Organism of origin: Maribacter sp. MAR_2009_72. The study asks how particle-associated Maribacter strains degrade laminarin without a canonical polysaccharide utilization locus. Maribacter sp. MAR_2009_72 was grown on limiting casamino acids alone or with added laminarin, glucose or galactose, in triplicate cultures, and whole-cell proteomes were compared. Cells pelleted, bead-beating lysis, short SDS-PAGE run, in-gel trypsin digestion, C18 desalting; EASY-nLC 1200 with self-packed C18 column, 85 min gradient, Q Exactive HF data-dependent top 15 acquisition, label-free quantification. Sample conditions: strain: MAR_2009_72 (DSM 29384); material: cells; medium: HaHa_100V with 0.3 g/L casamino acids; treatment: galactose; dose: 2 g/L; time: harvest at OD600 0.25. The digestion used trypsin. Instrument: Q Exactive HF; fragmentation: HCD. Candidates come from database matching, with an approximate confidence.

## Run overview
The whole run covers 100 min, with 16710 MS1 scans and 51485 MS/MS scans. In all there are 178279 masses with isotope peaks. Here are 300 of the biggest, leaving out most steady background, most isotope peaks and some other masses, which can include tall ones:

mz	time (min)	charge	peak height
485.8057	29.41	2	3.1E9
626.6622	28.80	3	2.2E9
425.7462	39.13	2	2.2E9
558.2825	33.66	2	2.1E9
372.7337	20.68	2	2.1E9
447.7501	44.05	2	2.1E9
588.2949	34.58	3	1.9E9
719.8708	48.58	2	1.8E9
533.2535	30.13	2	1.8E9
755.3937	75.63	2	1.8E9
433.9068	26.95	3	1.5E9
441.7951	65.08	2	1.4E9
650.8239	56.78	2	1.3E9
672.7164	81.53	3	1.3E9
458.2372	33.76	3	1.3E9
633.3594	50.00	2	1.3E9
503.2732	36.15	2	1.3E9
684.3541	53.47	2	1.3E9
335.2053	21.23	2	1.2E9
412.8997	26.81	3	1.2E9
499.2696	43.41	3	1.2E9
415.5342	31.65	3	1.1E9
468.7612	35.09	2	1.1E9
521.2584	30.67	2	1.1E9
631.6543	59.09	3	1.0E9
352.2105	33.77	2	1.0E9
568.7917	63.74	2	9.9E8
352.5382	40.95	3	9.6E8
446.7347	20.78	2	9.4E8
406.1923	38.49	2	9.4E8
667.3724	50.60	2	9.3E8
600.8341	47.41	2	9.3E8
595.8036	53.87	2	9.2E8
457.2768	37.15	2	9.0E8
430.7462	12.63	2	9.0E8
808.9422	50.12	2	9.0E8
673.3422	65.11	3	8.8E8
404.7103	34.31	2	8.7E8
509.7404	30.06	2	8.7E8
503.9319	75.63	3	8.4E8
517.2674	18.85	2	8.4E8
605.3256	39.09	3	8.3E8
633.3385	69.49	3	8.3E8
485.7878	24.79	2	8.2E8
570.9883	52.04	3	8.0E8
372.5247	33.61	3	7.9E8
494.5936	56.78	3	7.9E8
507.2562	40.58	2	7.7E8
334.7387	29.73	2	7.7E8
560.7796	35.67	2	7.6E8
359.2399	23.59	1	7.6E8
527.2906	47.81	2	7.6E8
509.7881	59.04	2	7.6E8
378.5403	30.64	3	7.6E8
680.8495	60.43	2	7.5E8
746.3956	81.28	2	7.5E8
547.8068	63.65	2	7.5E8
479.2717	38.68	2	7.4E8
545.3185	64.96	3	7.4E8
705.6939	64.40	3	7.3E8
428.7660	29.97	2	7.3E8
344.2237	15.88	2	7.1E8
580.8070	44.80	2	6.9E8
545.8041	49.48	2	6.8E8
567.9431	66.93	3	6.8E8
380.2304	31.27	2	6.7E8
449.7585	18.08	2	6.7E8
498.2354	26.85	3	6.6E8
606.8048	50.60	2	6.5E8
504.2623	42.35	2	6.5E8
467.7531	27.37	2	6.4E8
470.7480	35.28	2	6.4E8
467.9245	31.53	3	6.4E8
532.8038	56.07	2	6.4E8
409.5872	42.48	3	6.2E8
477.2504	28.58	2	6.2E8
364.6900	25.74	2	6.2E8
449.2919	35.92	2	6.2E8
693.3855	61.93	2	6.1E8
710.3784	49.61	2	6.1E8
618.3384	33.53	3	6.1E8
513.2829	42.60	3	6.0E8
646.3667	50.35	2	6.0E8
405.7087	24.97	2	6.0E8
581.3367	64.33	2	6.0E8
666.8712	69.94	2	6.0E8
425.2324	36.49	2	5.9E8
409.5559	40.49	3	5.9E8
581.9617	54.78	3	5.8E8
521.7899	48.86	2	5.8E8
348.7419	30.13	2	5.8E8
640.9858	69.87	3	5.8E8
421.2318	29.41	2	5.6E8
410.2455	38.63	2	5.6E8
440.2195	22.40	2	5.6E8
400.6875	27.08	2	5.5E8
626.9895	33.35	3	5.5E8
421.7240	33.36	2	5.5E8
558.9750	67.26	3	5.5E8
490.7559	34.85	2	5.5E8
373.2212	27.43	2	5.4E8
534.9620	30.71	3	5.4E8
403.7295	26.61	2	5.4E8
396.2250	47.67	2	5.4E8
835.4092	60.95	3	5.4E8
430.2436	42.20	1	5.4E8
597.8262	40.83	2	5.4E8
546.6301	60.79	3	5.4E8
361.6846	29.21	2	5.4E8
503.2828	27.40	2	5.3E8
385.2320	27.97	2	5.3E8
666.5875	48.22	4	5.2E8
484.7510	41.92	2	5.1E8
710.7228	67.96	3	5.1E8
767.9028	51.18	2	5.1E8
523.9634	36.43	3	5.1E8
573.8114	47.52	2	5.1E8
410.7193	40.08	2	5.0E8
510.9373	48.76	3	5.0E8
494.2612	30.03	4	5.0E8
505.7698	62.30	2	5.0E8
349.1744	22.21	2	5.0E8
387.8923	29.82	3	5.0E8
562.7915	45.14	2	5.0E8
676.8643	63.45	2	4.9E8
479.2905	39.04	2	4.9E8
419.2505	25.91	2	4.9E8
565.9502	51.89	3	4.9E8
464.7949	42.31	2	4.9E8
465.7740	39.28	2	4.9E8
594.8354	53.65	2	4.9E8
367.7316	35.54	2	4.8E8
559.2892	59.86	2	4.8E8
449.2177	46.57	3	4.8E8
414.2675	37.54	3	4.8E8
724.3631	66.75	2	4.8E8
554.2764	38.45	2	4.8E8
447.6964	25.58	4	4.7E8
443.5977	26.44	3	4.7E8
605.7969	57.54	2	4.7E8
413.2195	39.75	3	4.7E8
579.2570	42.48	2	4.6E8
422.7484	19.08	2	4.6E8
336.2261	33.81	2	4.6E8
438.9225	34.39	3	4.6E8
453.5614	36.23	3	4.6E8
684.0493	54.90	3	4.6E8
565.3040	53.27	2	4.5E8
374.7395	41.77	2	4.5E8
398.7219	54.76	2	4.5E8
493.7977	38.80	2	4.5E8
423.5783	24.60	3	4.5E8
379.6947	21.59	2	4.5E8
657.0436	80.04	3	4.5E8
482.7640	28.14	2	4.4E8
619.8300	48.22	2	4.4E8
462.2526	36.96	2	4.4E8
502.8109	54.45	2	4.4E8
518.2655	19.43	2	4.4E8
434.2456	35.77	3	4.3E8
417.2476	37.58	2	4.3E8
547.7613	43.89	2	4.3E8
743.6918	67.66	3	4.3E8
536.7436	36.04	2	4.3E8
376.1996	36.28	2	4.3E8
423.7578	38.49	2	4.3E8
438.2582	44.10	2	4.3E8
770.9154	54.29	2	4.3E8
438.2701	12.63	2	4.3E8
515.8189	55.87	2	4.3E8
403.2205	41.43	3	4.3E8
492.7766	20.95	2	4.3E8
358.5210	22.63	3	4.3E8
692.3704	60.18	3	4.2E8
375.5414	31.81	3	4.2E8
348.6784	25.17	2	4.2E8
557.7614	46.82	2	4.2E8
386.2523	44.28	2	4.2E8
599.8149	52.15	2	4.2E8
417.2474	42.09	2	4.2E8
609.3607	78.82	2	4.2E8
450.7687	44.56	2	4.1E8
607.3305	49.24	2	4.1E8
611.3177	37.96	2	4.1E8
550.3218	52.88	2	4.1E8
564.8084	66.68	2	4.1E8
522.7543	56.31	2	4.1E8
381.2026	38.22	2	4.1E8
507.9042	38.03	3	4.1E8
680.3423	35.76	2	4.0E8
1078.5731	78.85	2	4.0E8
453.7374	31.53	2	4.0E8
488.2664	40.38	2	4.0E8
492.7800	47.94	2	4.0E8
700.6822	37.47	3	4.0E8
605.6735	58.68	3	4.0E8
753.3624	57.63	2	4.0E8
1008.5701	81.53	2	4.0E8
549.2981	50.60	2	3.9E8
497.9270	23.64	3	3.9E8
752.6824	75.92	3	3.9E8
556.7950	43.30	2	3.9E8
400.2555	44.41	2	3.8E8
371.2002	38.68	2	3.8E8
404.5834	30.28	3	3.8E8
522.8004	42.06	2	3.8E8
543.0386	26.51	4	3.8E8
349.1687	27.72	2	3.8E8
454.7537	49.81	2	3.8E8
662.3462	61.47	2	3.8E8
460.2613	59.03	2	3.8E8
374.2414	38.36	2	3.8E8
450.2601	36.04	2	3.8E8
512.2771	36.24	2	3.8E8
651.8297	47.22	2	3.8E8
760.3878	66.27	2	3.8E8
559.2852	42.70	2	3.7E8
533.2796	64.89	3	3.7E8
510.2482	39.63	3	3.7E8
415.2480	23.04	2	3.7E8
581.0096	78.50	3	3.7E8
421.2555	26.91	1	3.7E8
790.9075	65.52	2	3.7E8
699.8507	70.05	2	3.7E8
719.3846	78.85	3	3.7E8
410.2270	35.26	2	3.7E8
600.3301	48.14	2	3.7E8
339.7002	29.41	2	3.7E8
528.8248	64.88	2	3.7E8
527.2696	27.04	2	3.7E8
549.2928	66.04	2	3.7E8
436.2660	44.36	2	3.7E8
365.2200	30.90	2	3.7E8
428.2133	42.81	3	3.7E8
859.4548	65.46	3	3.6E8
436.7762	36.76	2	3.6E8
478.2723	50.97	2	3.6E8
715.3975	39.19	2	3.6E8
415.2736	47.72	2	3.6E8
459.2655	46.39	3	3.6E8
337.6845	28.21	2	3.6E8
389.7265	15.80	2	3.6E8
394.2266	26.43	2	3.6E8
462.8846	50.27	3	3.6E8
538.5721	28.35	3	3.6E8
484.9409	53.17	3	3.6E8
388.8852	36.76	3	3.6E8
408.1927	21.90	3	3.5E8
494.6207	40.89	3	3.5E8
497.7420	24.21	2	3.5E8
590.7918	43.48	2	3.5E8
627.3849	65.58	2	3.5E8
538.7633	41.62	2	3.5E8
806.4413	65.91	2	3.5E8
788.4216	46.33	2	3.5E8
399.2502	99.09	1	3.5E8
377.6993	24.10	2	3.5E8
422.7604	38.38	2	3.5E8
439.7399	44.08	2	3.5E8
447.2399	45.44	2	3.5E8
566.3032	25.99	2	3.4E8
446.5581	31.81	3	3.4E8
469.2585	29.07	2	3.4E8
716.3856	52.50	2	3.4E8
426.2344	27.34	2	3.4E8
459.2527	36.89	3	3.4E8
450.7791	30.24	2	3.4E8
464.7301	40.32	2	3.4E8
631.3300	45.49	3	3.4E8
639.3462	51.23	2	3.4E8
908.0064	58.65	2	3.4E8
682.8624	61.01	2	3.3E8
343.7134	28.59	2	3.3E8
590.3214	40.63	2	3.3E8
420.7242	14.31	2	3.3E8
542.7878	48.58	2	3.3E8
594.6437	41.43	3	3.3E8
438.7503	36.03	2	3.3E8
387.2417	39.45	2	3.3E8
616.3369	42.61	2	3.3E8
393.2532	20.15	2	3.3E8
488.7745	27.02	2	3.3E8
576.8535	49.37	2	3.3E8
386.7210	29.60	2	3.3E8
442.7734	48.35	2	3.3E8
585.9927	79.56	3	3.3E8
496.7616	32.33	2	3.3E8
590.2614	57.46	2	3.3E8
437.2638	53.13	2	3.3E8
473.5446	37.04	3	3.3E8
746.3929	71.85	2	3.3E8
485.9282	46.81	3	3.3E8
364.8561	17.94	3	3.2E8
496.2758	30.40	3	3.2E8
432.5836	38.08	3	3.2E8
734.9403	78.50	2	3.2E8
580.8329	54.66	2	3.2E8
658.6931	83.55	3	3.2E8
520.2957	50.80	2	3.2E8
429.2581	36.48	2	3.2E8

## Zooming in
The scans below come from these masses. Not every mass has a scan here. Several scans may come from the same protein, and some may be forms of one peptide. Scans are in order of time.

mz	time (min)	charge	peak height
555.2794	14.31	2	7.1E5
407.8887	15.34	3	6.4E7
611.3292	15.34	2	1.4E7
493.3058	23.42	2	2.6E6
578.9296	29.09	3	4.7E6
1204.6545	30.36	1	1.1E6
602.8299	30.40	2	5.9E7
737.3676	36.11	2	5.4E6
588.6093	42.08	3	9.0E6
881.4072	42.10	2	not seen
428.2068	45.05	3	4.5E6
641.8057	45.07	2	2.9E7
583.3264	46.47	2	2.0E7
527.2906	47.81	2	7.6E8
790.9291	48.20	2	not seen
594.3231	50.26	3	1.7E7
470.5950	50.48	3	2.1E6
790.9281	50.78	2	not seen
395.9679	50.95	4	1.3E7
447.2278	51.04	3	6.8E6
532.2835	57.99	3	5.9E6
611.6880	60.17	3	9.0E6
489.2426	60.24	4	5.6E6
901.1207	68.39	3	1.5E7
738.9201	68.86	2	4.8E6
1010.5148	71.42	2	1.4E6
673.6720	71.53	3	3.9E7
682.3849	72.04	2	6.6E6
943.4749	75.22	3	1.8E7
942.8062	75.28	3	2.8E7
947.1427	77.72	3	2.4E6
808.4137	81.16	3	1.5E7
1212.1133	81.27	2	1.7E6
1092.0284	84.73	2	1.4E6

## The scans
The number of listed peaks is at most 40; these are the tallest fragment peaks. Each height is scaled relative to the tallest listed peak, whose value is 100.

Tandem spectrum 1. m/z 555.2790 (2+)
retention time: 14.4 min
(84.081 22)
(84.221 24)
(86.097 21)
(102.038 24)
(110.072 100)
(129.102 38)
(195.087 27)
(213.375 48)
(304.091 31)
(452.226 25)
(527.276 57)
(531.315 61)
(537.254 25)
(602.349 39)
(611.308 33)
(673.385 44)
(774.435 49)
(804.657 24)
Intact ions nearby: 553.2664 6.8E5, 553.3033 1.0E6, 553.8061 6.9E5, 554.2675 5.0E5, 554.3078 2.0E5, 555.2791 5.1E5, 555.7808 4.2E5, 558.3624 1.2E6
Fragment annotation:
84.081 → K-NH3 immonium
129.102 → y1-H2O+
452.226 → y9-H2O++
531.315 → y5+
602.349 → y6+
673.385 → y7+
774.435 → y8+
Hits:
1) TSM(+15.99)TAAPTSVK, good
Source protein: Histidine phosphatase family protein (CJ263_18265, A0A223V9E1, Maribacter cobaltidurans)

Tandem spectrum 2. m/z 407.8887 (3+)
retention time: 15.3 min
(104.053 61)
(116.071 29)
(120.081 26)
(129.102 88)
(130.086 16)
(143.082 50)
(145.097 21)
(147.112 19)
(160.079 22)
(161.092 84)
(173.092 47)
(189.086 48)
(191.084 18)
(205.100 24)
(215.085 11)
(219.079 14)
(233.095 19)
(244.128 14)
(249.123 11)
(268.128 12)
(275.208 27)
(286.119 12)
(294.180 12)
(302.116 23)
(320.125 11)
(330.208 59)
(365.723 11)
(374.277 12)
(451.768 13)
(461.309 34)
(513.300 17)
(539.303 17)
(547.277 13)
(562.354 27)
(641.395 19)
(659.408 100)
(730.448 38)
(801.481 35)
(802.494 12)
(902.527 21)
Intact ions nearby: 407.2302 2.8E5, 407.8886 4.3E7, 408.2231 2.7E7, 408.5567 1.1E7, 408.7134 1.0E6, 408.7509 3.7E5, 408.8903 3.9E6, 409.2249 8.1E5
Fragment annotation:
104.053 → M immonium
129.102 → y1-H2O+
130.086 → y1-NH3+
143.082 → internal AA
145.097 → internal TA-CO
147.112 → y1+
161.092 → a2+
173.092 → internal TA
189.086 → b2+
191.084 → internal SM-CO
205.100 → internal MT-CO
215.085 → internal MT-H2O
219.079 → internal SM
233.095 → internal MT
244.128 → internal TAA
275.208 → y2+
302.116 → b3-H2O+
320.125 → b3+
330.208 → y6++
365.723 → y7++
374.277 → y3+
451.768 → y9++
461.309 → y4+
513.300 → internal PTSVK
562.354 → y5+
641.395 → y6-H2O+
659.408 → y6+
730.448 → y7+
801.481 → y8+
902.527 → y9+
Hits:
1) TSMTAAPTSVKK, firm
Source protein: Histidine phosphatase family protein (CJ263_18265, A0A223V9E1, Maribacter cobaltidurans)

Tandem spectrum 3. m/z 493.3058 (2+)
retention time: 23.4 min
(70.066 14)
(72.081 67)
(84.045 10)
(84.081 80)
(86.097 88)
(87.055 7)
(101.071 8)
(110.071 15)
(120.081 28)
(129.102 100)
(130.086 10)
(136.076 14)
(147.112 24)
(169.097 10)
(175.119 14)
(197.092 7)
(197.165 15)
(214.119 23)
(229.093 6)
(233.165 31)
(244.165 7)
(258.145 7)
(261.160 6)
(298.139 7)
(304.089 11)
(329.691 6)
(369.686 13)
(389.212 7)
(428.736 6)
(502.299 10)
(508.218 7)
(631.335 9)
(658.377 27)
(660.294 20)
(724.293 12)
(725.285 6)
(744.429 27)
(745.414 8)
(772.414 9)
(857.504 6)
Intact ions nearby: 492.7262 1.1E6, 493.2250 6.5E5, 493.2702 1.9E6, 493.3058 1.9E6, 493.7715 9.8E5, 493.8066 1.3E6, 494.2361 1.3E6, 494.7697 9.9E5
Fragment annotation:
84.045 → E-H2O immonium
84.081 → K-NH3 immonium
86.097 → L/I immonium
87.055 → N immonium
101.071 → Q immonium
129.102 → y1-H2O+
130.086 → y1-NH3+
147.112 → y1+
258.145 → y2-NH3+
389.212 → y3+
502.299 → y4+
631.335 → y5+
744.429 → y6+
857.504 → y7+
Hits:
1) KILELNQK, firm
Source protein: Uncharacterized protein (SAMN05192540_0885, A0A1H4KDC4, Maribacter dokdonensis)

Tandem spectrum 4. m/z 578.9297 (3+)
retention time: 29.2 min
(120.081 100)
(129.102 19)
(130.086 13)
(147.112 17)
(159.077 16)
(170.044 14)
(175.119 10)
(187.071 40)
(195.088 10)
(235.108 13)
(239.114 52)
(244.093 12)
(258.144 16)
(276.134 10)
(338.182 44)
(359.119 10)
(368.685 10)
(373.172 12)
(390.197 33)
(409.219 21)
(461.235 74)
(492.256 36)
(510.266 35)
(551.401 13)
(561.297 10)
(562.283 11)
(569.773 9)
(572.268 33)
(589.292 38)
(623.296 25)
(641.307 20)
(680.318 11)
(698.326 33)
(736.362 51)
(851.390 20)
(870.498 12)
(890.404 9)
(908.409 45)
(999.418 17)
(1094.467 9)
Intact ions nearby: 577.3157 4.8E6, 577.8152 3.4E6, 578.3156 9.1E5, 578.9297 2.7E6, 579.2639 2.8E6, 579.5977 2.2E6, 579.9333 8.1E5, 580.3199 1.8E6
Fragment annotation:
120.081 → F immonium
129.102 → y1-H2O+
130.086 → y1-NH3+
147.112 → y1+
159.077 → internal GE-CO
187.071 → internal GE
239.114 → b2+
244.093 → internal NE
258.144 → y2-H2O+
276.134 → internal FQ
338.182 → b3+
359.119 → internal GEGD
368.685 → y6++
373.172 → y3-NH3+
390.197 → y3+
409.219 → b4+
461.235 → y4+
492.256 → b5-H2O+
510.266 → b5+
572.268 → y5-NH3+
589.292 → y5+
623.296 → b6-H2O+
641.307 → b6+
680.318 → b7-H2O+
698.326 → b7+
736.362 → y6+
851.390 → y7+
890.404 → y8-H2O+
908.409 → y8+
999.418 → b10+
1094.467 → y10+
Hits:
1) THVATMGEGDFQANEK, firm

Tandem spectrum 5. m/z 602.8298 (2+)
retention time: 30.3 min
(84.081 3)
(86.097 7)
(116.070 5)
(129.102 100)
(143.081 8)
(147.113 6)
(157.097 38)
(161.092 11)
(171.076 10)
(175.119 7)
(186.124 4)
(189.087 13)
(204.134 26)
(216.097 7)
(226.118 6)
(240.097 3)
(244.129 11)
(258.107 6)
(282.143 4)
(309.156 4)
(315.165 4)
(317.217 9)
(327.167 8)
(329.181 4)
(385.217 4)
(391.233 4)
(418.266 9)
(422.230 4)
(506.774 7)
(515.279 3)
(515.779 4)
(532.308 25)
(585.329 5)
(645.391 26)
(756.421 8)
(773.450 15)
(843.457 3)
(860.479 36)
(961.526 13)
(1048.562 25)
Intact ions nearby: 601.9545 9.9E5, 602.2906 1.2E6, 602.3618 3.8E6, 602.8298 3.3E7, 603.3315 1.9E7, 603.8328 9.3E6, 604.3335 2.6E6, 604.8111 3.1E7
Fragment annotation:
84.081 → K-NH3 immonium
86.097 → L/I immonium
129.102 → a2+
147.113 → y1+
157.097 → b2+
161.092 → internal ST-CO
171.076 → internal ST-H2O
186.124 → y2-H2O+
189.087 → internal ST
204.134 → y2+
216.097 → internal SQ
226.118 → b3-H2O+
244.129 → b3+
317.217 → y3+
327.167 → b4-H2O+
329.181 → internal SQI
418.266 → y4+
422.230 → y8-NH3++
515.279 → y5-NH3+
515.779 → y10-H2O++
532.308 → y5+
645.391 → y6+
756.421 → y7-NH3+
773.450 → y7+
843.457 → y8-NH3+
860.479 → y8+
961.526 → y9+
1048.562 → y10+
Hits:
1) GVSTSQINTLGK, firm

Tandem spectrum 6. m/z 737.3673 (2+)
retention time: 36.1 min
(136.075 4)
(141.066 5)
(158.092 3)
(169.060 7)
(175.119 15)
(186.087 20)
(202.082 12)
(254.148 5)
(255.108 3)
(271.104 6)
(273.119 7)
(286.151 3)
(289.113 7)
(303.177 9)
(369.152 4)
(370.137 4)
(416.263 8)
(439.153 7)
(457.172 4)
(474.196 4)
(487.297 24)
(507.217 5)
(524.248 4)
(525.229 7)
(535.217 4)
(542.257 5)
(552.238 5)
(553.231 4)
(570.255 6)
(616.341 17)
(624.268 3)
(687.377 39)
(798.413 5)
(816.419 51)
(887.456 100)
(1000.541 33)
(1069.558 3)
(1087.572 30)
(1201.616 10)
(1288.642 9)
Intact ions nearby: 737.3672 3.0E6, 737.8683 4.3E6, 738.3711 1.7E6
Fragment annotation:
158.092 → a2+
169.060 → b2-NH3+
175.119 → y1+
186.087 → b2+
202.082 → internal NS
255.108 → b3-H2O+
271.104 → internal SNS-H2O
273.119 → b3+
286.151 → y2-NH3+
289.113 → internal SNS
303.177 → y2+
369.152 → b4-H2O+
370.137 → b4-NH3+
416.263 → y3+
457.172 → b5-NH3+
474.196 → b5+
487.297 → y4+
570.255 → b6-NH3+
616.341 → y5+
687.377 → y6+
798.413 → y7-H2O+
816.419 → y7+
887.456 → y8+
1000.541 → y9+
1069.558 → y10-H2O+
1087.572 → y10+
1201.616 → y11+
1288.642 → y12+
Hits:
1) ANSNSLAEAEALQR, firm
Source protein: Uncharacterized protein (SAMN05192540_0885, A0A1H4KDC4, Maribacter dokdonensis)

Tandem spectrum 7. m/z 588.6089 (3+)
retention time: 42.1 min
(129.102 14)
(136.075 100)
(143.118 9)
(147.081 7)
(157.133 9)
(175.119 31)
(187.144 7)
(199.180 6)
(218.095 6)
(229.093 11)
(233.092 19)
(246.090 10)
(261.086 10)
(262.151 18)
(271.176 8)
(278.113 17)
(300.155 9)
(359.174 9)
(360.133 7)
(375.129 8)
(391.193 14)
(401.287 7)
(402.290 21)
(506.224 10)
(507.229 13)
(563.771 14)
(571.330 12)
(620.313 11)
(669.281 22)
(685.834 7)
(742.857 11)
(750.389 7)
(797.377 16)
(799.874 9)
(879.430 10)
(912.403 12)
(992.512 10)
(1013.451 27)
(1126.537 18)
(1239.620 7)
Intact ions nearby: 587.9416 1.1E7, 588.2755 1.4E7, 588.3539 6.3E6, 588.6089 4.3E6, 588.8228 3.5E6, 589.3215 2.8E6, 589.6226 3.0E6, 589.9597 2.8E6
Fragment annotation:
136.075 → Y immonium
175.119 → y1+
218.095 → internal NM-CO
229.093 → internal NN
246.090 → internal NM
261.086 → b2-NH3+
262.151 → y2+
278.113 → b2+
359.174 → internal NML
360.133 → internal NNM
375.129 → b3-NH3+
391.193 → y3+
506.224 → y4+
507.229 → y8++
563.771 → y9++
620.313 → y10++
669.281 → y5+
685.834 → y11++
742.857 → y12++
797.377 → y6+
799.874 → y13++
912.403 → y7+
1013.451 → y8+
1126.537 → y9+
1239.620 → y10+
Hits:
1) YNNMLLTDKYDESR picked at isotope +2, firm
Source protein: Uncharacterized protein (SAMN05192540_0885, A0A1H4KDC4, Maribacter dokdonensis)

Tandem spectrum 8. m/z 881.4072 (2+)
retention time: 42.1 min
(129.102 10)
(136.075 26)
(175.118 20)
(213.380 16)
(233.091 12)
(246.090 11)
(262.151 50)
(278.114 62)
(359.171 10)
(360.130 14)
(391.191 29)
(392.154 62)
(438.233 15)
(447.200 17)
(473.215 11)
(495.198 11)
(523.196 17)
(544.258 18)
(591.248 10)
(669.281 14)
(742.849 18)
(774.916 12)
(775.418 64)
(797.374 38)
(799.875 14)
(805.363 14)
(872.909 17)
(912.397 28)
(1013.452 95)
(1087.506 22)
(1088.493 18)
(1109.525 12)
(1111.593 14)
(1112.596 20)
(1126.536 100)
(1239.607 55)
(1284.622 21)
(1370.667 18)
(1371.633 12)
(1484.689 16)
Fragment annotation:
136.075 → Y immonium
175.118 → y1+
246.090 → internal NM
262.151 → y2+
278.114 → b2+
359.171 → internal NML
360.130 → internal NNM
391.191 → y3+
392.154 → b3+
473.215 → internal NNML
495.198 → a4+
523.196 → b4+
669.281 → y5+
742.849 → y12++
797.374 → y6+
799.875 → y13++
912.397 → y7+
1013.452 → y8+
1109.525 → y9-NH3+
1126.536 → y9+
1239.607 → y10+
1370.667 → y11+
1371.633 → b11+
1484.689 → y12+
Hits:
1) YNNMLLTDKYDESR, firm
Source protein: Uncharacterized protein (SAMN05192540_0885, A0A1H4KDC4, Maribacter dokdonensis)

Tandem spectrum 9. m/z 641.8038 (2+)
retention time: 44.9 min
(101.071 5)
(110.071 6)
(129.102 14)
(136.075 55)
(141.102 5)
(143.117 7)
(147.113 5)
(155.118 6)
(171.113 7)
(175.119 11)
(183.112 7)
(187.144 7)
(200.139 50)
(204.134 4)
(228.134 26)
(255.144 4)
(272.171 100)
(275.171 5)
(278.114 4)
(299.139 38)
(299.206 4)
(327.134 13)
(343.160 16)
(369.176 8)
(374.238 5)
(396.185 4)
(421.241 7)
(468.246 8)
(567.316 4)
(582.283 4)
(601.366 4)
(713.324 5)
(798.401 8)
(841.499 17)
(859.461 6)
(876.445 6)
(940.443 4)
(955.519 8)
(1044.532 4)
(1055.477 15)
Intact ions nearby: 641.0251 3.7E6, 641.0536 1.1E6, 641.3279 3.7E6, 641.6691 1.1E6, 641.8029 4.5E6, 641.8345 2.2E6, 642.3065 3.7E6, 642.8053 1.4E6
Fragment annotation:
101.071 → Q immonium
136.075 → Y immonium
175.119 → y1+
200.139 → a2+
228.134 → b2+
255.144 → y2-NH3+
272.171 → y2+
299.139 → internal YY-CO
327.134 → internal YY
343.160 → b3+
713.324 → y5+
940.443 → y7+
1055.477 → y8+
Hits:
1) NIDVQYYDPR, good
Source protein: Histidine phosphatase family protein (CJ263_18265, A0A223V9E1, Maribacter cobaltidurans)

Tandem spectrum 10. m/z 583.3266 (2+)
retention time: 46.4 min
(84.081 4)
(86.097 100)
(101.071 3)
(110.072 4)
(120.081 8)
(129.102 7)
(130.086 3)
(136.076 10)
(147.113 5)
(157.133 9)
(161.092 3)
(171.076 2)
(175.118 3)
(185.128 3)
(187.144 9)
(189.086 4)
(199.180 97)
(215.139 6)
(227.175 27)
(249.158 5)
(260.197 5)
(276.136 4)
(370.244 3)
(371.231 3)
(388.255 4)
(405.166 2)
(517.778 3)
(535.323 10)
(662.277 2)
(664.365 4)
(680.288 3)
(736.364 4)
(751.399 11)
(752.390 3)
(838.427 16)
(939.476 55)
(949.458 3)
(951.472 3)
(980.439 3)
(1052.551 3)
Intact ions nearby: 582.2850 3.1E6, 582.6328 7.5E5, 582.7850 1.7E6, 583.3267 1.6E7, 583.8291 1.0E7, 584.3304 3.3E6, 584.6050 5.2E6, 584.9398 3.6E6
Fragment annotation:
84.081 → K-NH3 immonium
86.097 → L/I immonium
101.071 → Q immonium
120.081 → F immonium
129.102 → y1-H2O+
130.086 → y1-NH3+
147.113 → y1+
161.092 → internal TS-CO
171.076 → internal TS-H2O
187.144 → internal IT-CO
189.086 → internal TS
199.180 → a2+
215.139 → internal IT
227.175 → b2+
260.197 → y2+
276.136 → internal FQ
370.244 → y3-H2O+
371.231 → y3-NH3+
388.255 → y3+
517.778 → y9-H2O++
535.323 → y4+
664.365 → y5+
751.399 → y6+
838.427 → y7+
939.476 → y8+
1052.551 → y9+
Hits:
1) LITSSEFQLK, firm
Source protein: Uncharacterized protein (SAMN05192540_0885, A0A1H4KDC4, Maribacter dokdonensis)

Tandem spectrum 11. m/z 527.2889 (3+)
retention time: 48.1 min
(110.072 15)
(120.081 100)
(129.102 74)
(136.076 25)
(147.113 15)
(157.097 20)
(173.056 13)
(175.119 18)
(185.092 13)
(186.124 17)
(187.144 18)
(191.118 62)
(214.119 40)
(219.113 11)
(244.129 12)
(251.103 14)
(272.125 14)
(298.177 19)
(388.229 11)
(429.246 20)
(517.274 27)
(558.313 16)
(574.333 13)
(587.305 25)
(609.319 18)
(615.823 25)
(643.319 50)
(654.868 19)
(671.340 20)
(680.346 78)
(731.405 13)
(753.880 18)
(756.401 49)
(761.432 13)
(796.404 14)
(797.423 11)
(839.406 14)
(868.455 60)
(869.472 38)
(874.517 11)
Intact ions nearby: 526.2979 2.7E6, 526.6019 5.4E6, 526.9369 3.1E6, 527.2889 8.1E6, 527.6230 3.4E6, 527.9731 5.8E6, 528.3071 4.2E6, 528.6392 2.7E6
Fragment annotation:
120.081 → F immonium
129.102 → y1-H2O+
136.076 → Y immonium
147.113 → y1+
173.056 → b2+
244.129 → a3+
272.125 → b3+
654.868 → y11++
868.455 → y7+
Hits:
1) DGVVNVKPFTVNYK, good

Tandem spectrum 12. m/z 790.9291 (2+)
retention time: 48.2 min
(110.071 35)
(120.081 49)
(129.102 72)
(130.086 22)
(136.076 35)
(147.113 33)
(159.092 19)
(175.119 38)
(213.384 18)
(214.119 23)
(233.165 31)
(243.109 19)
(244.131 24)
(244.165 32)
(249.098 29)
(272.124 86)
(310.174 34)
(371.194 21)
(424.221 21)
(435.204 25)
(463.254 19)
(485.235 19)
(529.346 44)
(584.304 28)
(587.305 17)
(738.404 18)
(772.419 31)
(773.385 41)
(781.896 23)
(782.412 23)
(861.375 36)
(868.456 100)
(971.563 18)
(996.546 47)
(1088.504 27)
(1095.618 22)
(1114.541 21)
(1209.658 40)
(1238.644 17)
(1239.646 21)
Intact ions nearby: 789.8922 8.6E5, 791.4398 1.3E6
Fragment annotation:
120.081 → F immonium
129.102 → y1-H2O+
130.086 → y1-NH3+
136.076 → Y immonium
147.113 → y1+
214.119 → internal VN
244.131 → a3+
272.124 → b3+
310.174 → y2+
371.194 → b4+
424.221 → y3+
485.235 → b5+
584.304 → b6+
868.456 → y7+
996.546 → y8+
1095.618 → y9+
1209.658 → y10+
Hits:
1) DGVVNVKPFTVNYK picked at isotope +1, firm

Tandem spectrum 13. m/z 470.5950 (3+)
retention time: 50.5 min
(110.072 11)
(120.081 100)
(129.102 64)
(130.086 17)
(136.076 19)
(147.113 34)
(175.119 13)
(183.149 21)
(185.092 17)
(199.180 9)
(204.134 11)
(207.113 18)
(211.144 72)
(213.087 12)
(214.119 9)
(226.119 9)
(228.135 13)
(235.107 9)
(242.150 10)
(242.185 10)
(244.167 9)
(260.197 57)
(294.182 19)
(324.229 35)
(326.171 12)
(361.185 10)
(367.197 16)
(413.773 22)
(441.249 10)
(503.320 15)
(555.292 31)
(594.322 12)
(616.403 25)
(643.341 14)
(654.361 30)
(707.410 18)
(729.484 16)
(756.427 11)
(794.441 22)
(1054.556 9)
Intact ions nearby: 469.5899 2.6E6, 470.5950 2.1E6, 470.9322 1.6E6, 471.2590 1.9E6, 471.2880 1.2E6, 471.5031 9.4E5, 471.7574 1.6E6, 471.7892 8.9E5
Fragment annotation:
120.081 → F immonium
129.102 → y1-H2O+
130.086 → y1-NH3+
147.113 → y1+
228.135 → b2+
294.182 → y2+
361.185 → internal VNF
441.249 → y3+
555.292 → y4+
643.341 → b6+
654.361 → y5+
756.427 → b7+
1054.556 → y9+
Hits:
1) LNKSEALVNFFK, good

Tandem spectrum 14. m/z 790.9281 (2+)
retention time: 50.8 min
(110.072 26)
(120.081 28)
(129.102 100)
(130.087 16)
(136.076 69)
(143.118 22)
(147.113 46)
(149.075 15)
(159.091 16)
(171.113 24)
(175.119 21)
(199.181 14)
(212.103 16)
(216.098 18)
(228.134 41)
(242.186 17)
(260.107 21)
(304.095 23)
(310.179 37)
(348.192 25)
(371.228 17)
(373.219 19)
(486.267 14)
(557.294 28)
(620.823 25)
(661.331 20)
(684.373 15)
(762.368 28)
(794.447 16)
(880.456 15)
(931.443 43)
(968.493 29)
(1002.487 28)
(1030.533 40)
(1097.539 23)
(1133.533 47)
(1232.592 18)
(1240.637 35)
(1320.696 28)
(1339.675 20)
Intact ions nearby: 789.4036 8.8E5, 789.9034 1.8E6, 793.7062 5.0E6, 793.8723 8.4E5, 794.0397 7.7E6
Fragment annotation:
110.072 → H immonium
120.081 → F immonium
129.102 → y1-H2O+
130.087 → y1-NH3+
136.076 → Y immonium
147.113 → y1+
242.186 → b2+
310.179 → y2+
371.228 → b3+
661.331 → y10-H2O++
684.373 → y5+
880.456 → b7-NH3+
968.493 → y7+
1097.539 → y8+
1339.675 → y10+
Hits:
1) LKEIEHFFQVYK, firm
Source protein: Inorganic pyrophosphatase (ppa, A0A1H4JLU2, Maribacter dokdonensis)

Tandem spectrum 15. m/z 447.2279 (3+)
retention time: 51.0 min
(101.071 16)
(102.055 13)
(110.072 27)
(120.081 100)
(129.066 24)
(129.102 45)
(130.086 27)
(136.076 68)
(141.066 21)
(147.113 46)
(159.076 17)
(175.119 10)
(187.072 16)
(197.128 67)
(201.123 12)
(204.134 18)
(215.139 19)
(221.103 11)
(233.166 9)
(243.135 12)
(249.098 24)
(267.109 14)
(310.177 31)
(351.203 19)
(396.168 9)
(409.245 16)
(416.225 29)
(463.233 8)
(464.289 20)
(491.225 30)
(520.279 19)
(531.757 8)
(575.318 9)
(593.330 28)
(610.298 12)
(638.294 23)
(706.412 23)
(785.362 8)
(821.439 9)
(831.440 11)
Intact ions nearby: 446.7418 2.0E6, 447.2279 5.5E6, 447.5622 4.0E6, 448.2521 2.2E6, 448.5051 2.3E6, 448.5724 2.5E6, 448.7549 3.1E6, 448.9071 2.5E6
Fragment annotation:
101.071 → Q immonium
102.055 → a1+
110.072 → H immonium
120.081 → F immonium
129.102 → y1-H2O+
130.086 → y1-NH3+
136.076 → Y immonium
147.113 → y1+
215.139 → a2+
243.135 → b2+
249.098 → internal EH-H2O
267.109 → internal EH
310.177 → y2+
409.245 → y3+
416.225 → y6++
491.225 → b4-H2O+
520.279 → y4-NH3+
638.294 → b5-H2O+
785.362 → b6-H2O+
831.440 → y6+
Hits:
1) EIEHFFQVYK, firm
Source protein: Inorganic pyrophosphatase (ppa, A0A1H4JLU2, Maribacter dokdonensis)
Probably co-isolated: ADIELFGK/2 at m/z 446.74, with b2+ 187.072, y2+ 204.134, y3+ 351.203, y4+ 464.289, y5+ 593.330, y6+ 706.412, y7+ 821.439

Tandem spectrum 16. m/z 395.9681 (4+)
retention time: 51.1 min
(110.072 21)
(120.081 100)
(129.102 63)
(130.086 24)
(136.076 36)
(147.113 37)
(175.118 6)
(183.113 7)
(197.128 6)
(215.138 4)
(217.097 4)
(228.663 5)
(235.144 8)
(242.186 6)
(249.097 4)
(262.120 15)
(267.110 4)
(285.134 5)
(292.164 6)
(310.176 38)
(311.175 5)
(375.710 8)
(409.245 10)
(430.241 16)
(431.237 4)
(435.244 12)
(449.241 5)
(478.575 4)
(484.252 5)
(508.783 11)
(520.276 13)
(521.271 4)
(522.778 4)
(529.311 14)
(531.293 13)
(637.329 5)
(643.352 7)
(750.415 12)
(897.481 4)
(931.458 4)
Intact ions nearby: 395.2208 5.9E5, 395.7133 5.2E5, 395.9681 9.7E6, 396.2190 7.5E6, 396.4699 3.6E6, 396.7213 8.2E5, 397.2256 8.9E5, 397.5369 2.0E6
The same neutral mass as scan 14, at another charge and at about the same time. Recurring here: that scan's b2+, y1+ and y2+.
Fragment annotation:
110.072 → H immonium
120.081 → F immonium
129.102 → y1-H2O+
130.086 → y1-NH3+
136.076 → Y immonium
147.113 → y1+
242.186 → b2+
249.097 → internal EH-H2O
267.110 → internal EH
285.134 → internal HF
292.164 → y2-H2O+
310.176 → y2+
375.710 → b6++
409.245 → y3+
449.241 → b7++
520.276 → y4-NH3+
522.778 → b8++
750.415 → b6+
897.481 → b7+
Hits:
1) LKEIEHFFQVYK, firm
Source protein: Inorganic pyrophosphatase (ppa, A0A1H4JLU2, Maribacter dokdonensis)

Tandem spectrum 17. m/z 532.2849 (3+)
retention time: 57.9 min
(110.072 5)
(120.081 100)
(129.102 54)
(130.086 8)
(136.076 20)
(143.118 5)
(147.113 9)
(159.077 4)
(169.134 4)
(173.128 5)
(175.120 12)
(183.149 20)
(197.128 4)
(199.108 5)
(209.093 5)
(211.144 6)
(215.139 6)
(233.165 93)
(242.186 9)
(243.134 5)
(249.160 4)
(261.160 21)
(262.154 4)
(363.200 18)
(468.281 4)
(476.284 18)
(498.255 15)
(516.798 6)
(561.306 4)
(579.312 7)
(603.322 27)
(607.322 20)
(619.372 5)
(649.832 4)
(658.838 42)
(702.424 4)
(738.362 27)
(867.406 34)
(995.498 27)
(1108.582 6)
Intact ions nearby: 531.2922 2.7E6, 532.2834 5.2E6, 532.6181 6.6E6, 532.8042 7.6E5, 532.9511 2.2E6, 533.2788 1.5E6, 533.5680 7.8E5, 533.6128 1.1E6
Fragment annotation:
120.081 → F immonium
175.120 → y1+
183.149 → internal PI-CO
197.128 → internal LT-H2O
211.144 → internal PI
215.139 → internal LT
233.165 → a2+
242.186 → internal IK
243.134 → internal IE
261.160 → b2+
262.154 → y2+
363.200 → y3+
468.281 → internal EPIK
476.284 → y4+
498.255 → y8++
603.322 → y10++
607.322 → y5+
658.838 → b11-NH3++
738.362 → y6+
867.406 → y7+
995.498 → y8+
1108.582 → y9+
Hits:
1) FIEPIKEMMLTSR, firm

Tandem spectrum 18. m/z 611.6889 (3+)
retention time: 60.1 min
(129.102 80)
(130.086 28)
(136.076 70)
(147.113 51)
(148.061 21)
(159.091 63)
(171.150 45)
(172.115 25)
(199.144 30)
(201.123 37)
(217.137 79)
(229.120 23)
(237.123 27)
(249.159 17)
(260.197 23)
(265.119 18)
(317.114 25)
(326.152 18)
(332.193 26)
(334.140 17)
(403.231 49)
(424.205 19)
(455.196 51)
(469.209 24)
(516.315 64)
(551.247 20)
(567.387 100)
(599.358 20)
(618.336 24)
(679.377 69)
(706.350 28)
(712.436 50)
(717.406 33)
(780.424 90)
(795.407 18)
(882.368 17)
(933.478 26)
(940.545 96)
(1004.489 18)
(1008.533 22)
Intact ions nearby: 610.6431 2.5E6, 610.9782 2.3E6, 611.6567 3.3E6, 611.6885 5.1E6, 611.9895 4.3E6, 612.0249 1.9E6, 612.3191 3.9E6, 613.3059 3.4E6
Fragment annotation:
129.102 → y1-H2O+
130.086 → y1-NH3+
136.076 → Y immonium
147.113 → y1+
201.123 → y2-NH3+
229.120 → internal LD
237.123 → internal TY-CO
265.119 → internal TY
332.193 → y3+
403.231 → y4+
516.315 → y5+
599.358 → b6+
679.377 → y6+
712.436 → b7+
780.424 → y7+
940.545 → b9+
1008.533 → y9+
Hits:
1) KIVNSGLLDITYLANAK, firm

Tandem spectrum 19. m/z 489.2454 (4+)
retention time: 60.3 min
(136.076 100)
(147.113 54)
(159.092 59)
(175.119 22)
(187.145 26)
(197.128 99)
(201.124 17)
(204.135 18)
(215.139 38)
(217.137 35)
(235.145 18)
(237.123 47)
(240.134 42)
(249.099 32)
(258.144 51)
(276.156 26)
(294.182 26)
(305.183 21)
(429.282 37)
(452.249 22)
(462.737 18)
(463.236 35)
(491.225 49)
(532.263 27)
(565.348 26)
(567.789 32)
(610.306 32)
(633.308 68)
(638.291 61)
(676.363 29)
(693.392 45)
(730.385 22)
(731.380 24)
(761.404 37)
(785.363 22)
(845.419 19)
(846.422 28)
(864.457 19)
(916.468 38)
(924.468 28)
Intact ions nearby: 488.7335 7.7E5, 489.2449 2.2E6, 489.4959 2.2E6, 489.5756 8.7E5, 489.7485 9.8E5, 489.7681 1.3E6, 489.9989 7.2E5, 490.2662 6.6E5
Fragment annotation:
136.076 → Y immonium
147.113 → y1+
215.139 → a2+
258.144 → y2-H2O+
276.156 → y2+
462.737 → y7++
491.225 → b4-H2O+
567.789 → y9-NH3++
633.308 → y5+
638.291 → b5-H2O+
761.404 → y6+
785.363 → b6-H2O+
924.468 → y7+
Hits:
1) EIEHFFQVYKDLEEK, good
Source protein: Inorganic pyrophosphatase (ppa, A0A1H4JLU2, Maribacter dokdonensis)

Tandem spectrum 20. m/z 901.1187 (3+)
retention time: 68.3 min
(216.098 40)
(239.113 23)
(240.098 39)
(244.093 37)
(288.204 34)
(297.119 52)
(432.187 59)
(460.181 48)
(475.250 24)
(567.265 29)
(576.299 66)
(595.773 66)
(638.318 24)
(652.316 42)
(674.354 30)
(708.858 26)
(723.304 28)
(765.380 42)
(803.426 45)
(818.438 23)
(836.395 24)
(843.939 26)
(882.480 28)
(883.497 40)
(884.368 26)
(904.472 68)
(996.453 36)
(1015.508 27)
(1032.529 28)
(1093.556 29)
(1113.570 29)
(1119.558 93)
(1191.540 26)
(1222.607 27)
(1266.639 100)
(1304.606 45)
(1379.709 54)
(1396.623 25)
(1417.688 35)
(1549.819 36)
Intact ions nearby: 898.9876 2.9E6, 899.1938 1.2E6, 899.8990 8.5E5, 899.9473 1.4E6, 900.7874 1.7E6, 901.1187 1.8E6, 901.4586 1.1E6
Fragment annotation:
216.098 → internal SQ
239.113 → b2-H2O+
240.098 → b2-NH3+
297.119 → b3-NH3+
460.181 → b4-NH3+
475.250 → y4+
567.265 → b9-H2O++
576.299 → y5+
595.773 → b10-H2O++
652.316 → b11-H2O++
708.858 → b12-H2O++
803.426 → y7+
843.939 → y15++
884.368 → b7-NH3+
904.472 → y8+
996.453 → b8-H2O+
1015.508 → y9-NH3+
1032.529 → y9+
1113.570 → b19++
1119.558 → y10+
1191.540 → b10-NH3+
1222.607 → y21++
1266.639 → y11+
1304.606 → b11-NH3+
1379.709 → y12+
1417.688 → b12-NH3+
1549.819 → y14+
Hits:
1) QQGYFNYLHGIIFSQTNLTQAEK picked at isotope +1, fair
2) Q(+0.98)QGYFNYLHGIIFSQTNLTQAEK, speculative

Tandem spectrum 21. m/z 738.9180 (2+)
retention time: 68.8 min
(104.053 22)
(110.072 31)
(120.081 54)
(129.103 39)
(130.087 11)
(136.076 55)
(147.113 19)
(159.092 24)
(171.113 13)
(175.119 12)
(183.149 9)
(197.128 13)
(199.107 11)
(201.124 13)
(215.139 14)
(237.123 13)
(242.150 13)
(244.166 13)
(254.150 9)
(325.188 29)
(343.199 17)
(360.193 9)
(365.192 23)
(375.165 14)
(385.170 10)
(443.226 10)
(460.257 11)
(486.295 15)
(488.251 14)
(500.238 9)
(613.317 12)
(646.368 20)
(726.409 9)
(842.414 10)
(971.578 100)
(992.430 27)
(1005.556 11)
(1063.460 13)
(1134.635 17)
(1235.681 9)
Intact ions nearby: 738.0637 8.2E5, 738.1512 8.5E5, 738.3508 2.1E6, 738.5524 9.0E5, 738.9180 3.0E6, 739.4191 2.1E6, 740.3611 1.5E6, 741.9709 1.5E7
Fragment annotation:
129.103 → y1-H2O+
130.087 → y1-NH3+
136.076 → Y immonium
147.113 → y1+
242.150 → b3+
325.188 → b4-H2O+
343.199 → b4+
486.295 → y9++
488.251 → b5-H2O+
500.238 → internal PSISD
613.317 → internal PSISDL
971.578 → y9+
1134.635 → y10+
1235.681 → y11+
Hits:
1) AGLTYPSISDLIVK, good

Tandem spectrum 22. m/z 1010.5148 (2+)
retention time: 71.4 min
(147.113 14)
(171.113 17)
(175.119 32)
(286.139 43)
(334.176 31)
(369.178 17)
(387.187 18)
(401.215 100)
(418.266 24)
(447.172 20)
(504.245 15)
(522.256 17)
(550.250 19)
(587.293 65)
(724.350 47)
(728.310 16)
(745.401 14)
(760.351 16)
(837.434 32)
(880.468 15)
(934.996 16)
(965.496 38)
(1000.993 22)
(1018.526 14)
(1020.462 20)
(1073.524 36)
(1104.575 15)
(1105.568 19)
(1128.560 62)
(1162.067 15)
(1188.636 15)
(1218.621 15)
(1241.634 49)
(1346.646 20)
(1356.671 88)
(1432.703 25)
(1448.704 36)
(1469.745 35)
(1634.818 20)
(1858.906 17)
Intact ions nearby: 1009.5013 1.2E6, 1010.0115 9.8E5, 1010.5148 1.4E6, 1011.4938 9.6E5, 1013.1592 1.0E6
Fragment annotation:
171.113 → b2+
175.119 → y1+
369.178 → b4-H2O+
387.187 → b4+
401.215 → y3+
522.256 → a5+
550.250 → b5+
587.293 → y4+
724.350 → y5+
760.351 → b7-H2O+
837.434 → y6+
965.496 → y7+
1000.993 → precursor-H2O++
1128.560 → y8+
1241.634 → y9+
1356.671 → y10+
1432.703 → b12+
1469.745 → y11+
Hits:
1) LGTDYIDLYQLHWPER picked at isotope +1, good

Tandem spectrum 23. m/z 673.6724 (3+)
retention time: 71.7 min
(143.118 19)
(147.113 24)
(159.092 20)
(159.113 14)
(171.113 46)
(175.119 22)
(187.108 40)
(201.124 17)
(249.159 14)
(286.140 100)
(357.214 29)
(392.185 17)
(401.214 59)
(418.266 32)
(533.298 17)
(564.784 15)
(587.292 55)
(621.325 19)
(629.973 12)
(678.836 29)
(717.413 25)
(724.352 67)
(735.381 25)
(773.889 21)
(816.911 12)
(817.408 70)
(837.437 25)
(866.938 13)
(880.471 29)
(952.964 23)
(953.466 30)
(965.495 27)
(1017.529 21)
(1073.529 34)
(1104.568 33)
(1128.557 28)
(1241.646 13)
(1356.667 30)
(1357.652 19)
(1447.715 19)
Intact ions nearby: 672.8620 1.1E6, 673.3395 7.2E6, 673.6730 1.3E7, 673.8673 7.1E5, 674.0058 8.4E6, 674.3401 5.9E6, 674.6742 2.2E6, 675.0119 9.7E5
Fragment annotation:
143.118 → a2+
159.092 → W immonium
171.113 → b2+
175.119 → y1+
392.185 → internal DYI
401.214 → y3+
564.784 → y8++
587.292 → y4+
621.325 → y9++
678.836 → y10++
724.352 → y5+
735.381 → y11++
816.911 → y12++
837.437 → y6+
953.466 → y15++
965.495 → y7+
1128.557 → y8+
1241.646 → y9+
1356.667 → y10+
Hits:
1) LGTDYIDLYQLHWPER, firm
Probably co-isolated: LGDVSVDDLSHYAIDGTIK/3 at m/z 673.34, with y1+ 147.113, b3+ 286.140, y4+ 418.266, y7+ 717.413, y9+ 1017.529, y10+ 1104.568, y13+ 1447.715

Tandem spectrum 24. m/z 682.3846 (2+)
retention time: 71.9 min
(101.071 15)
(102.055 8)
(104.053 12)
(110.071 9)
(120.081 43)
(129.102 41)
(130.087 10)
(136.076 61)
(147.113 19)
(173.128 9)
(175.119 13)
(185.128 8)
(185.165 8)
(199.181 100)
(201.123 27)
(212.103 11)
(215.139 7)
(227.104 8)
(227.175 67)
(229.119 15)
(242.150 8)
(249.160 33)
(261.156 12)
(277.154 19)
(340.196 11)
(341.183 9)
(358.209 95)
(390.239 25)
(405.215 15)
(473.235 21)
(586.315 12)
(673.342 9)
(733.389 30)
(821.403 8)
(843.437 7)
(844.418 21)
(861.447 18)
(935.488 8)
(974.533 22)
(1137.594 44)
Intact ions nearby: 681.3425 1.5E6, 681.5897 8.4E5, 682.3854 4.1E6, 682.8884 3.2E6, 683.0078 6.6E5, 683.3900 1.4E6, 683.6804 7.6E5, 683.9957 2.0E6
Fragment annotation:
101.071 → Q immonium
120.081 → F immonium
129.102 → y1-H2O+
130.087 → y1-NH3+
136.076 → Y immonium
147.113 → y1+
199.181 → a2+
201.123 → internal LD-CO
212.103 → internal PN
227.175 → b2+
229.119 → internal LD
242.150 → internal LQ
249.160 → internal IY-CO
261.156 → y2+
277.154 → internal IY
340.196 → y3-H2O+
341.183 → y3-NH3+
358.209 → y3+
390.239 → b3+
405.215 → internal YLQ
473.235 → y4+
586.315 → y5+
733.389 → y6+
843.437 → y7-H2O+
844.418 → y7-NH3+
861.447 → y7+
974.533 → y8+
1137.594 → y9+
Hits:
1) IIYLQFLDPNK, firm
Source protein: Uncharacterized protein (SAMN05192540_0885, A0A1H4KDC4, Maribacter dokdonensis)

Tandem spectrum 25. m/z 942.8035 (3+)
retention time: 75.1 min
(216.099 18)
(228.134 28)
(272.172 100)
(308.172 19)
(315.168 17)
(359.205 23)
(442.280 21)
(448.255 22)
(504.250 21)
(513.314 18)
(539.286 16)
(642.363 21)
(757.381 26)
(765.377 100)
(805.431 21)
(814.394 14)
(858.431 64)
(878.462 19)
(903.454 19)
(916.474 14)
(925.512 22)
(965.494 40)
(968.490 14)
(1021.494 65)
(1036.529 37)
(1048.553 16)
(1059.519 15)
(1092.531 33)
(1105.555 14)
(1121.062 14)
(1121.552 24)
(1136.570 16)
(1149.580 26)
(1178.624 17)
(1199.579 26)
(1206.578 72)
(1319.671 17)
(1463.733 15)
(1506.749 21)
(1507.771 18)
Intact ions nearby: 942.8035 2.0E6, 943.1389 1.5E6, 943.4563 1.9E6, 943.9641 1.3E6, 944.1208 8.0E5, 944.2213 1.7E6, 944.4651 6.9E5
Fragment annotation:
228.134 → internal IN
272.172 → y2+
442.280 → y4+
448.255 → b4+
513.314 → y5+
642.363 → y6+
757.381 → y7+
858.431 → y8+
903.454 → b8-NH3+
1021.494 → y9+
1048.553 → b10+
1092.531 → y10+
1206.578 → y11+
1319.671 → y12+
1506.749 → b14+
Hits:
1) KFATPIFDGATLDEINAYTDEAGIPR picked at isotope +1, firm

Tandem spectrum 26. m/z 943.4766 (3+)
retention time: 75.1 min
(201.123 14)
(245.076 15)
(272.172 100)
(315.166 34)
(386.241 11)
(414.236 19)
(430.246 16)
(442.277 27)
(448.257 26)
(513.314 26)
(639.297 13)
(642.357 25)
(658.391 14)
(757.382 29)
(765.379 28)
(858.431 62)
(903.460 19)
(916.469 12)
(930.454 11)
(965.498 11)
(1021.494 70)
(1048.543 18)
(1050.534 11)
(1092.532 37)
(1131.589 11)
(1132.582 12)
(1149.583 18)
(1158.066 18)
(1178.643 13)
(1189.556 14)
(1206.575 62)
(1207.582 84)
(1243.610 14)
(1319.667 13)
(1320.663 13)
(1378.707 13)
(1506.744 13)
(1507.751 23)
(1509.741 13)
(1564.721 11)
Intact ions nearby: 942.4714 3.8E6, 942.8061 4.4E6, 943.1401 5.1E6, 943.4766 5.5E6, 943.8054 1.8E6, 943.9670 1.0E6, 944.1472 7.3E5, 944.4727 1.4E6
Fragment annotation:
245.076 → internal DE
272.172 → y2+
430.246 → b4-H2O+
442.277 → y4+
448.257 → b4+
513.314 → y5+
642.357 → y6+
658.391 → b6+
757.382 → y7+
858.431 → y8+
903.460 → b8-NH3+
1021.494 → y9+
1048.543 → b10+
1092.532 → y10+
1131.589 → b11-H2O+
1149.583 → b11+
1206.575 → y11+
1207.582 → y11+ 13C
1319.667 → y12+
1320.663 → y12+ 13C
1506.744 → b14+
1507.751 → b14+ 13C
Hits:
1) KFATPIFDGATLDEINAYTDEAGIPR picked at isotope +3, firm

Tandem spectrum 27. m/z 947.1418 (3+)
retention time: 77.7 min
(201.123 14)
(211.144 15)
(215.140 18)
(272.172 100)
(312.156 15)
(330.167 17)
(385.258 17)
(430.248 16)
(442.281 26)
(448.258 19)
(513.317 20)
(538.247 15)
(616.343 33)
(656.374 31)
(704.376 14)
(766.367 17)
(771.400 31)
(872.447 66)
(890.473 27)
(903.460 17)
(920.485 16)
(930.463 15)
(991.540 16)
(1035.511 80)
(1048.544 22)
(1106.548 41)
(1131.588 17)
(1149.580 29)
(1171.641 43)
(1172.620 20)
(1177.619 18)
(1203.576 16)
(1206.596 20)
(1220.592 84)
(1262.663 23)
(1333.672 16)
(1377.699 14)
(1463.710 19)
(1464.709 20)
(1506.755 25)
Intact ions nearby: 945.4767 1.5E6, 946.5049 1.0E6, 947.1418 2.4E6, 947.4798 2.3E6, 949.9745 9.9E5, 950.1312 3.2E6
Fragment annotation:
211.144 → internal PI
215.140 → internal TL
272.172 → y2+
312.156 → internal TLD-H2O
330.167 → internal TLD
385.258 → y3+
430.248 → b4-H2O+
442.281 → y4+
448.258 → b4+
513.317 → y5+
656.374 → y6+
771.400 → y7+
872.447 → y8+
903.460 → b8-NH3+
920.485 → b8+
1035.511 → y9+
1048.544 → b10+
1106.548 → y10+
1131.588 → b11-H2O+
1149.580 → b11+
1203.576 → y11-NH3+
1220.592 → y11+
1262.663 → b12+
1333.672 → y12+
1377.699 → b13+
1506.755 → b14+
Hits:
1) KFATPIFDGATLDEINAYTDE(+14.02)AGIPR, good

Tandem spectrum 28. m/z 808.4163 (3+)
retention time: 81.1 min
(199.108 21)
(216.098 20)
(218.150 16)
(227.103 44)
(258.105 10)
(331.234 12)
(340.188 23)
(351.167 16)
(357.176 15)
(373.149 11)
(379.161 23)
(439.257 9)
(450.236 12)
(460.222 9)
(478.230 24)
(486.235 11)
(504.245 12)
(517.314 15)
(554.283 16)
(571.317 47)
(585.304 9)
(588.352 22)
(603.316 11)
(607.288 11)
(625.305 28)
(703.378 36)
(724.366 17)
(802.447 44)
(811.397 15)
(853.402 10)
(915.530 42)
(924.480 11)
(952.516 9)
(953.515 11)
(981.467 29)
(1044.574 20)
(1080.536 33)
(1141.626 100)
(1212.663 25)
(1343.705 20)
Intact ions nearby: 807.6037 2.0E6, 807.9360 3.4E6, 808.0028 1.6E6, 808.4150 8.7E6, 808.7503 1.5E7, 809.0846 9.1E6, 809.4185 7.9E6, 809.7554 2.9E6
Fragment annotation:
199.108 → internal PE-CO
216.098 → b3+
218.150 → y2+
227.103 → internal PE
331.234 → y3+
340.188 → internal PEL
351.167 → a4+
357.176 → internal VEQ
373.149 → internal DAW
379.161 → b4+
439.257 → internal PELV
450.236 → a5+
460.222 → b5-H2O+
478.230 → b5+
486.235 → internal DAWI
504.245 → internal FVEQ
517.314 → y4+
554.283 → internal PELVD
571.317 → y10++
588.352 → y5+
607.288 → b6-H2O+
625.305 → b6+
703.378 → y6+
724.366 → b7+
802.447 → y7+
853.402 → b8+
915.530 → y8+
981.467 → b9+
1044.574 → y9+
1080.536 → b10+
1141.626 → y10+
1212.663 → y11+
1343.705 → y12+
Hits:
1) SGAYVFVEQVMAPELVDAWIAK, firm

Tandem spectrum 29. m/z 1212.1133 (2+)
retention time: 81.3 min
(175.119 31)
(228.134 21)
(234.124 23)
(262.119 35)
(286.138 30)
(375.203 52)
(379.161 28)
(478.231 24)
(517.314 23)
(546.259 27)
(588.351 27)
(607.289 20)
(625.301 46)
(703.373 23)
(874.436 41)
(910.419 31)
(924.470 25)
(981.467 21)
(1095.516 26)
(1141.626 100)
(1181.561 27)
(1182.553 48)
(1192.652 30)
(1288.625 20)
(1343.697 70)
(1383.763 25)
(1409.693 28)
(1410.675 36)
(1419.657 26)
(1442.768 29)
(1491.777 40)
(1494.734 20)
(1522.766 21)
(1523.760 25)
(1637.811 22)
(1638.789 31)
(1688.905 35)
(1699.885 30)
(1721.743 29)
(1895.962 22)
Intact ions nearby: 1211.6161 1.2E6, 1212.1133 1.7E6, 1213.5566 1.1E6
The same neutral mass as scan 28, at another charge and at about the same time. The peaks in common include that scan's b5+, b6+, b9+, y4+, y5+, y6+, y10+ and y12+.
Fragment annotation:
286.138 → internal VDA
379.161 → b4+
478.231 → b5+
517.314 → y4+
588.351 → y5+
607.289 → b6-H2O+
625.301 → b6+
703.373 → y6+
981.467 → b9+
1141.626 → y10+
1343.697 → y12+
1442.768 → y13+
1699.885 → y15+
Hits:
1) SGAYVFVEQVMAPELVDAWIAK, good

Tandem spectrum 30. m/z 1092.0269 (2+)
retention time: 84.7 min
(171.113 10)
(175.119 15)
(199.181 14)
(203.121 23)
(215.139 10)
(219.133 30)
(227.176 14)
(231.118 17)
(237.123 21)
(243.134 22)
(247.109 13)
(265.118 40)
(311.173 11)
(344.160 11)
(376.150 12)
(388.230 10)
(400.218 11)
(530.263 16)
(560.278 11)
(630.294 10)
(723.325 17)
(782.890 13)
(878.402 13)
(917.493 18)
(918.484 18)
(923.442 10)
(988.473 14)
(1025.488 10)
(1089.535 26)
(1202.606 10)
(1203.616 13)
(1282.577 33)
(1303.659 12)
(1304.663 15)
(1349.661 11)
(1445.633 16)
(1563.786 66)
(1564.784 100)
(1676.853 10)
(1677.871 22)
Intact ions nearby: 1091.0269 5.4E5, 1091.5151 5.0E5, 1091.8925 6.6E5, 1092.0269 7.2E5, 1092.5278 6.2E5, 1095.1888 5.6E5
Fragment annotation:
203.121 → a2+
219.133 → y2+
231.118 → b2+
530.263 → b5+
878.402 → b8+
1025.488 → b9+
1282.577 → b11+
1304.663 → y10+
1445.633 → b12+
Hits:
1) MVEGLSNFFEQYLLEYTV picked at isotope +1, good

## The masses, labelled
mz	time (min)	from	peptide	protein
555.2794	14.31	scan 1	TSM(+15.99)TAAPTSVK	Histidine phosphatase family protein (A0A223V9E1)
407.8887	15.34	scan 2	TSMTAAPTSVKK	Histidine phosphatase family protein (A0A223V9E1)
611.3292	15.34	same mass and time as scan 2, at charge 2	TSMTAAPTSVKK	Histidine phosphatase family protein (A0A223V9E1)
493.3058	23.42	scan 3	KILELNQK	Uncharacterized protein (A0A1H4KDC4)
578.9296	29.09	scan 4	THVATMGEGDFQANEK	-
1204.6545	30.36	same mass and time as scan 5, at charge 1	GVSTSQINTLGK	-
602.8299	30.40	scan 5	GVSTSQINTLGK	-
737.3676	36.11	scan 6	ANSNSLAEAEALQR	Uncharacterized protein (A0A1H4KDC4)
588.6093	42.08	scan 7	YNNMLLTDKYDESR picked at isotope +2	Uncharacterized protein (A0A1H4KDC4)
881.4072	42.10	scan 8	YNNMLLTDKYDESR	Uncharacterized protein (A0A1H4KDC4)
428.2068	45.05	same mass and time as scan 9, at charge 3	NIDVQYYDPR	Histidine phosphatase family protein (A0A223V9E1)
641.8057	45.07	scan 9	NIDVQYYDPR	Histidine phosphatase family protein (A0A223V9E1)
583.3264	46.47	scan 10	LITSSEFQLK	Uncharacterized protein (A0A1H4KDC4)
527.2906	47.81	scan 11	DGVVNVKPFTVNYK	-
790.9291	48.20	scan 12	DGVVNVKPFTVNYK picked at isotope +1	-
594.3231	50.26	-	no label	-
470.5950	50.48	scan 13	LNKSEALVNFFK	-
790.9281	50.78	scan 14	LKEIEHFFQVYK	ppa
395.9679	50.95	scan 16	LKEIEHFFQVYK	ppa
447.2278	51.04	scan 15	EIEHFFQVYK	ppa
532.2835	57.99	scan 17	FIEPIKEMMLTSR	-
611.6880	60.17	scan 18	KIVNSGLLDITYLANAK	-
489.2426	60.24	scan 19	EIEHFFQVYKDLEEK	ppa
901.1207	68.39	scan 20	QQGYFNYLHGIIFSQTNLTQAEK picked at isotope +1 (uncertain)	-
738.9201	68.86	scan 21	AGLTYPSISDLIVK	-
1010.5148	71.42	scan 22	LGTDYIDLYQLHWPER picked at isotope +1	-
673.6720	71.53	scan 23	LGTDYIDLYQLHWPER	-
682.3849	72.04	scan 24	IIYLQFLDPNK	Uncharacterized protein (A0A1H4KDC4)
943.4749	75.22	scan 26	KFATPIFDGATLDEINAYTDEAGIPR picked at isotope +3	-
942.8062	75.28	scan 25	KFATPIFDGATLDEINAYTDEAGIPR picked at isotope +1	-
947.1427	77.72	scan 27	KFATPIFDGATLDEINAYTDE(+14.02)AGIPR	-
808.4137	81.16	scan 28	SGAYVFVEQVMAPELVDAWIAK	-
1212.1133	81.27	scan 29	SGAYVFVEQVMAPELVDAWIAK	-
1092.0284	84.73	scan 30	MVEGLSNFFEQYLLEYTV picked at isotope +1	-

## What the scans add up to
- Scans 1, 2 and 9: 3 peptides of Histidine phosphatase family protein (CJ263_18265, A0A223V9E1, Maribacter cobaltidurans). These scans cover residues 87-108 of its 180 residues.
- Scans 3, 6, 7, 8, 10 and 24: 5 peptides of Uncharacterized protein (SAMN05192540_0885, A0A1H4KDC4, Maribacter dokdonensis). These scans cover residues 124-137, 145-158, 160-167, 222-232 and 290-299 of its 299 residues.
- Scans 14, 15, 16 and 19: 3 peptides of Inorganic pyrophosphatase (ppa, A0A1H4JLU2, Maribacter dokdonensis). These scans cover residues 122-138 of its 175 residues.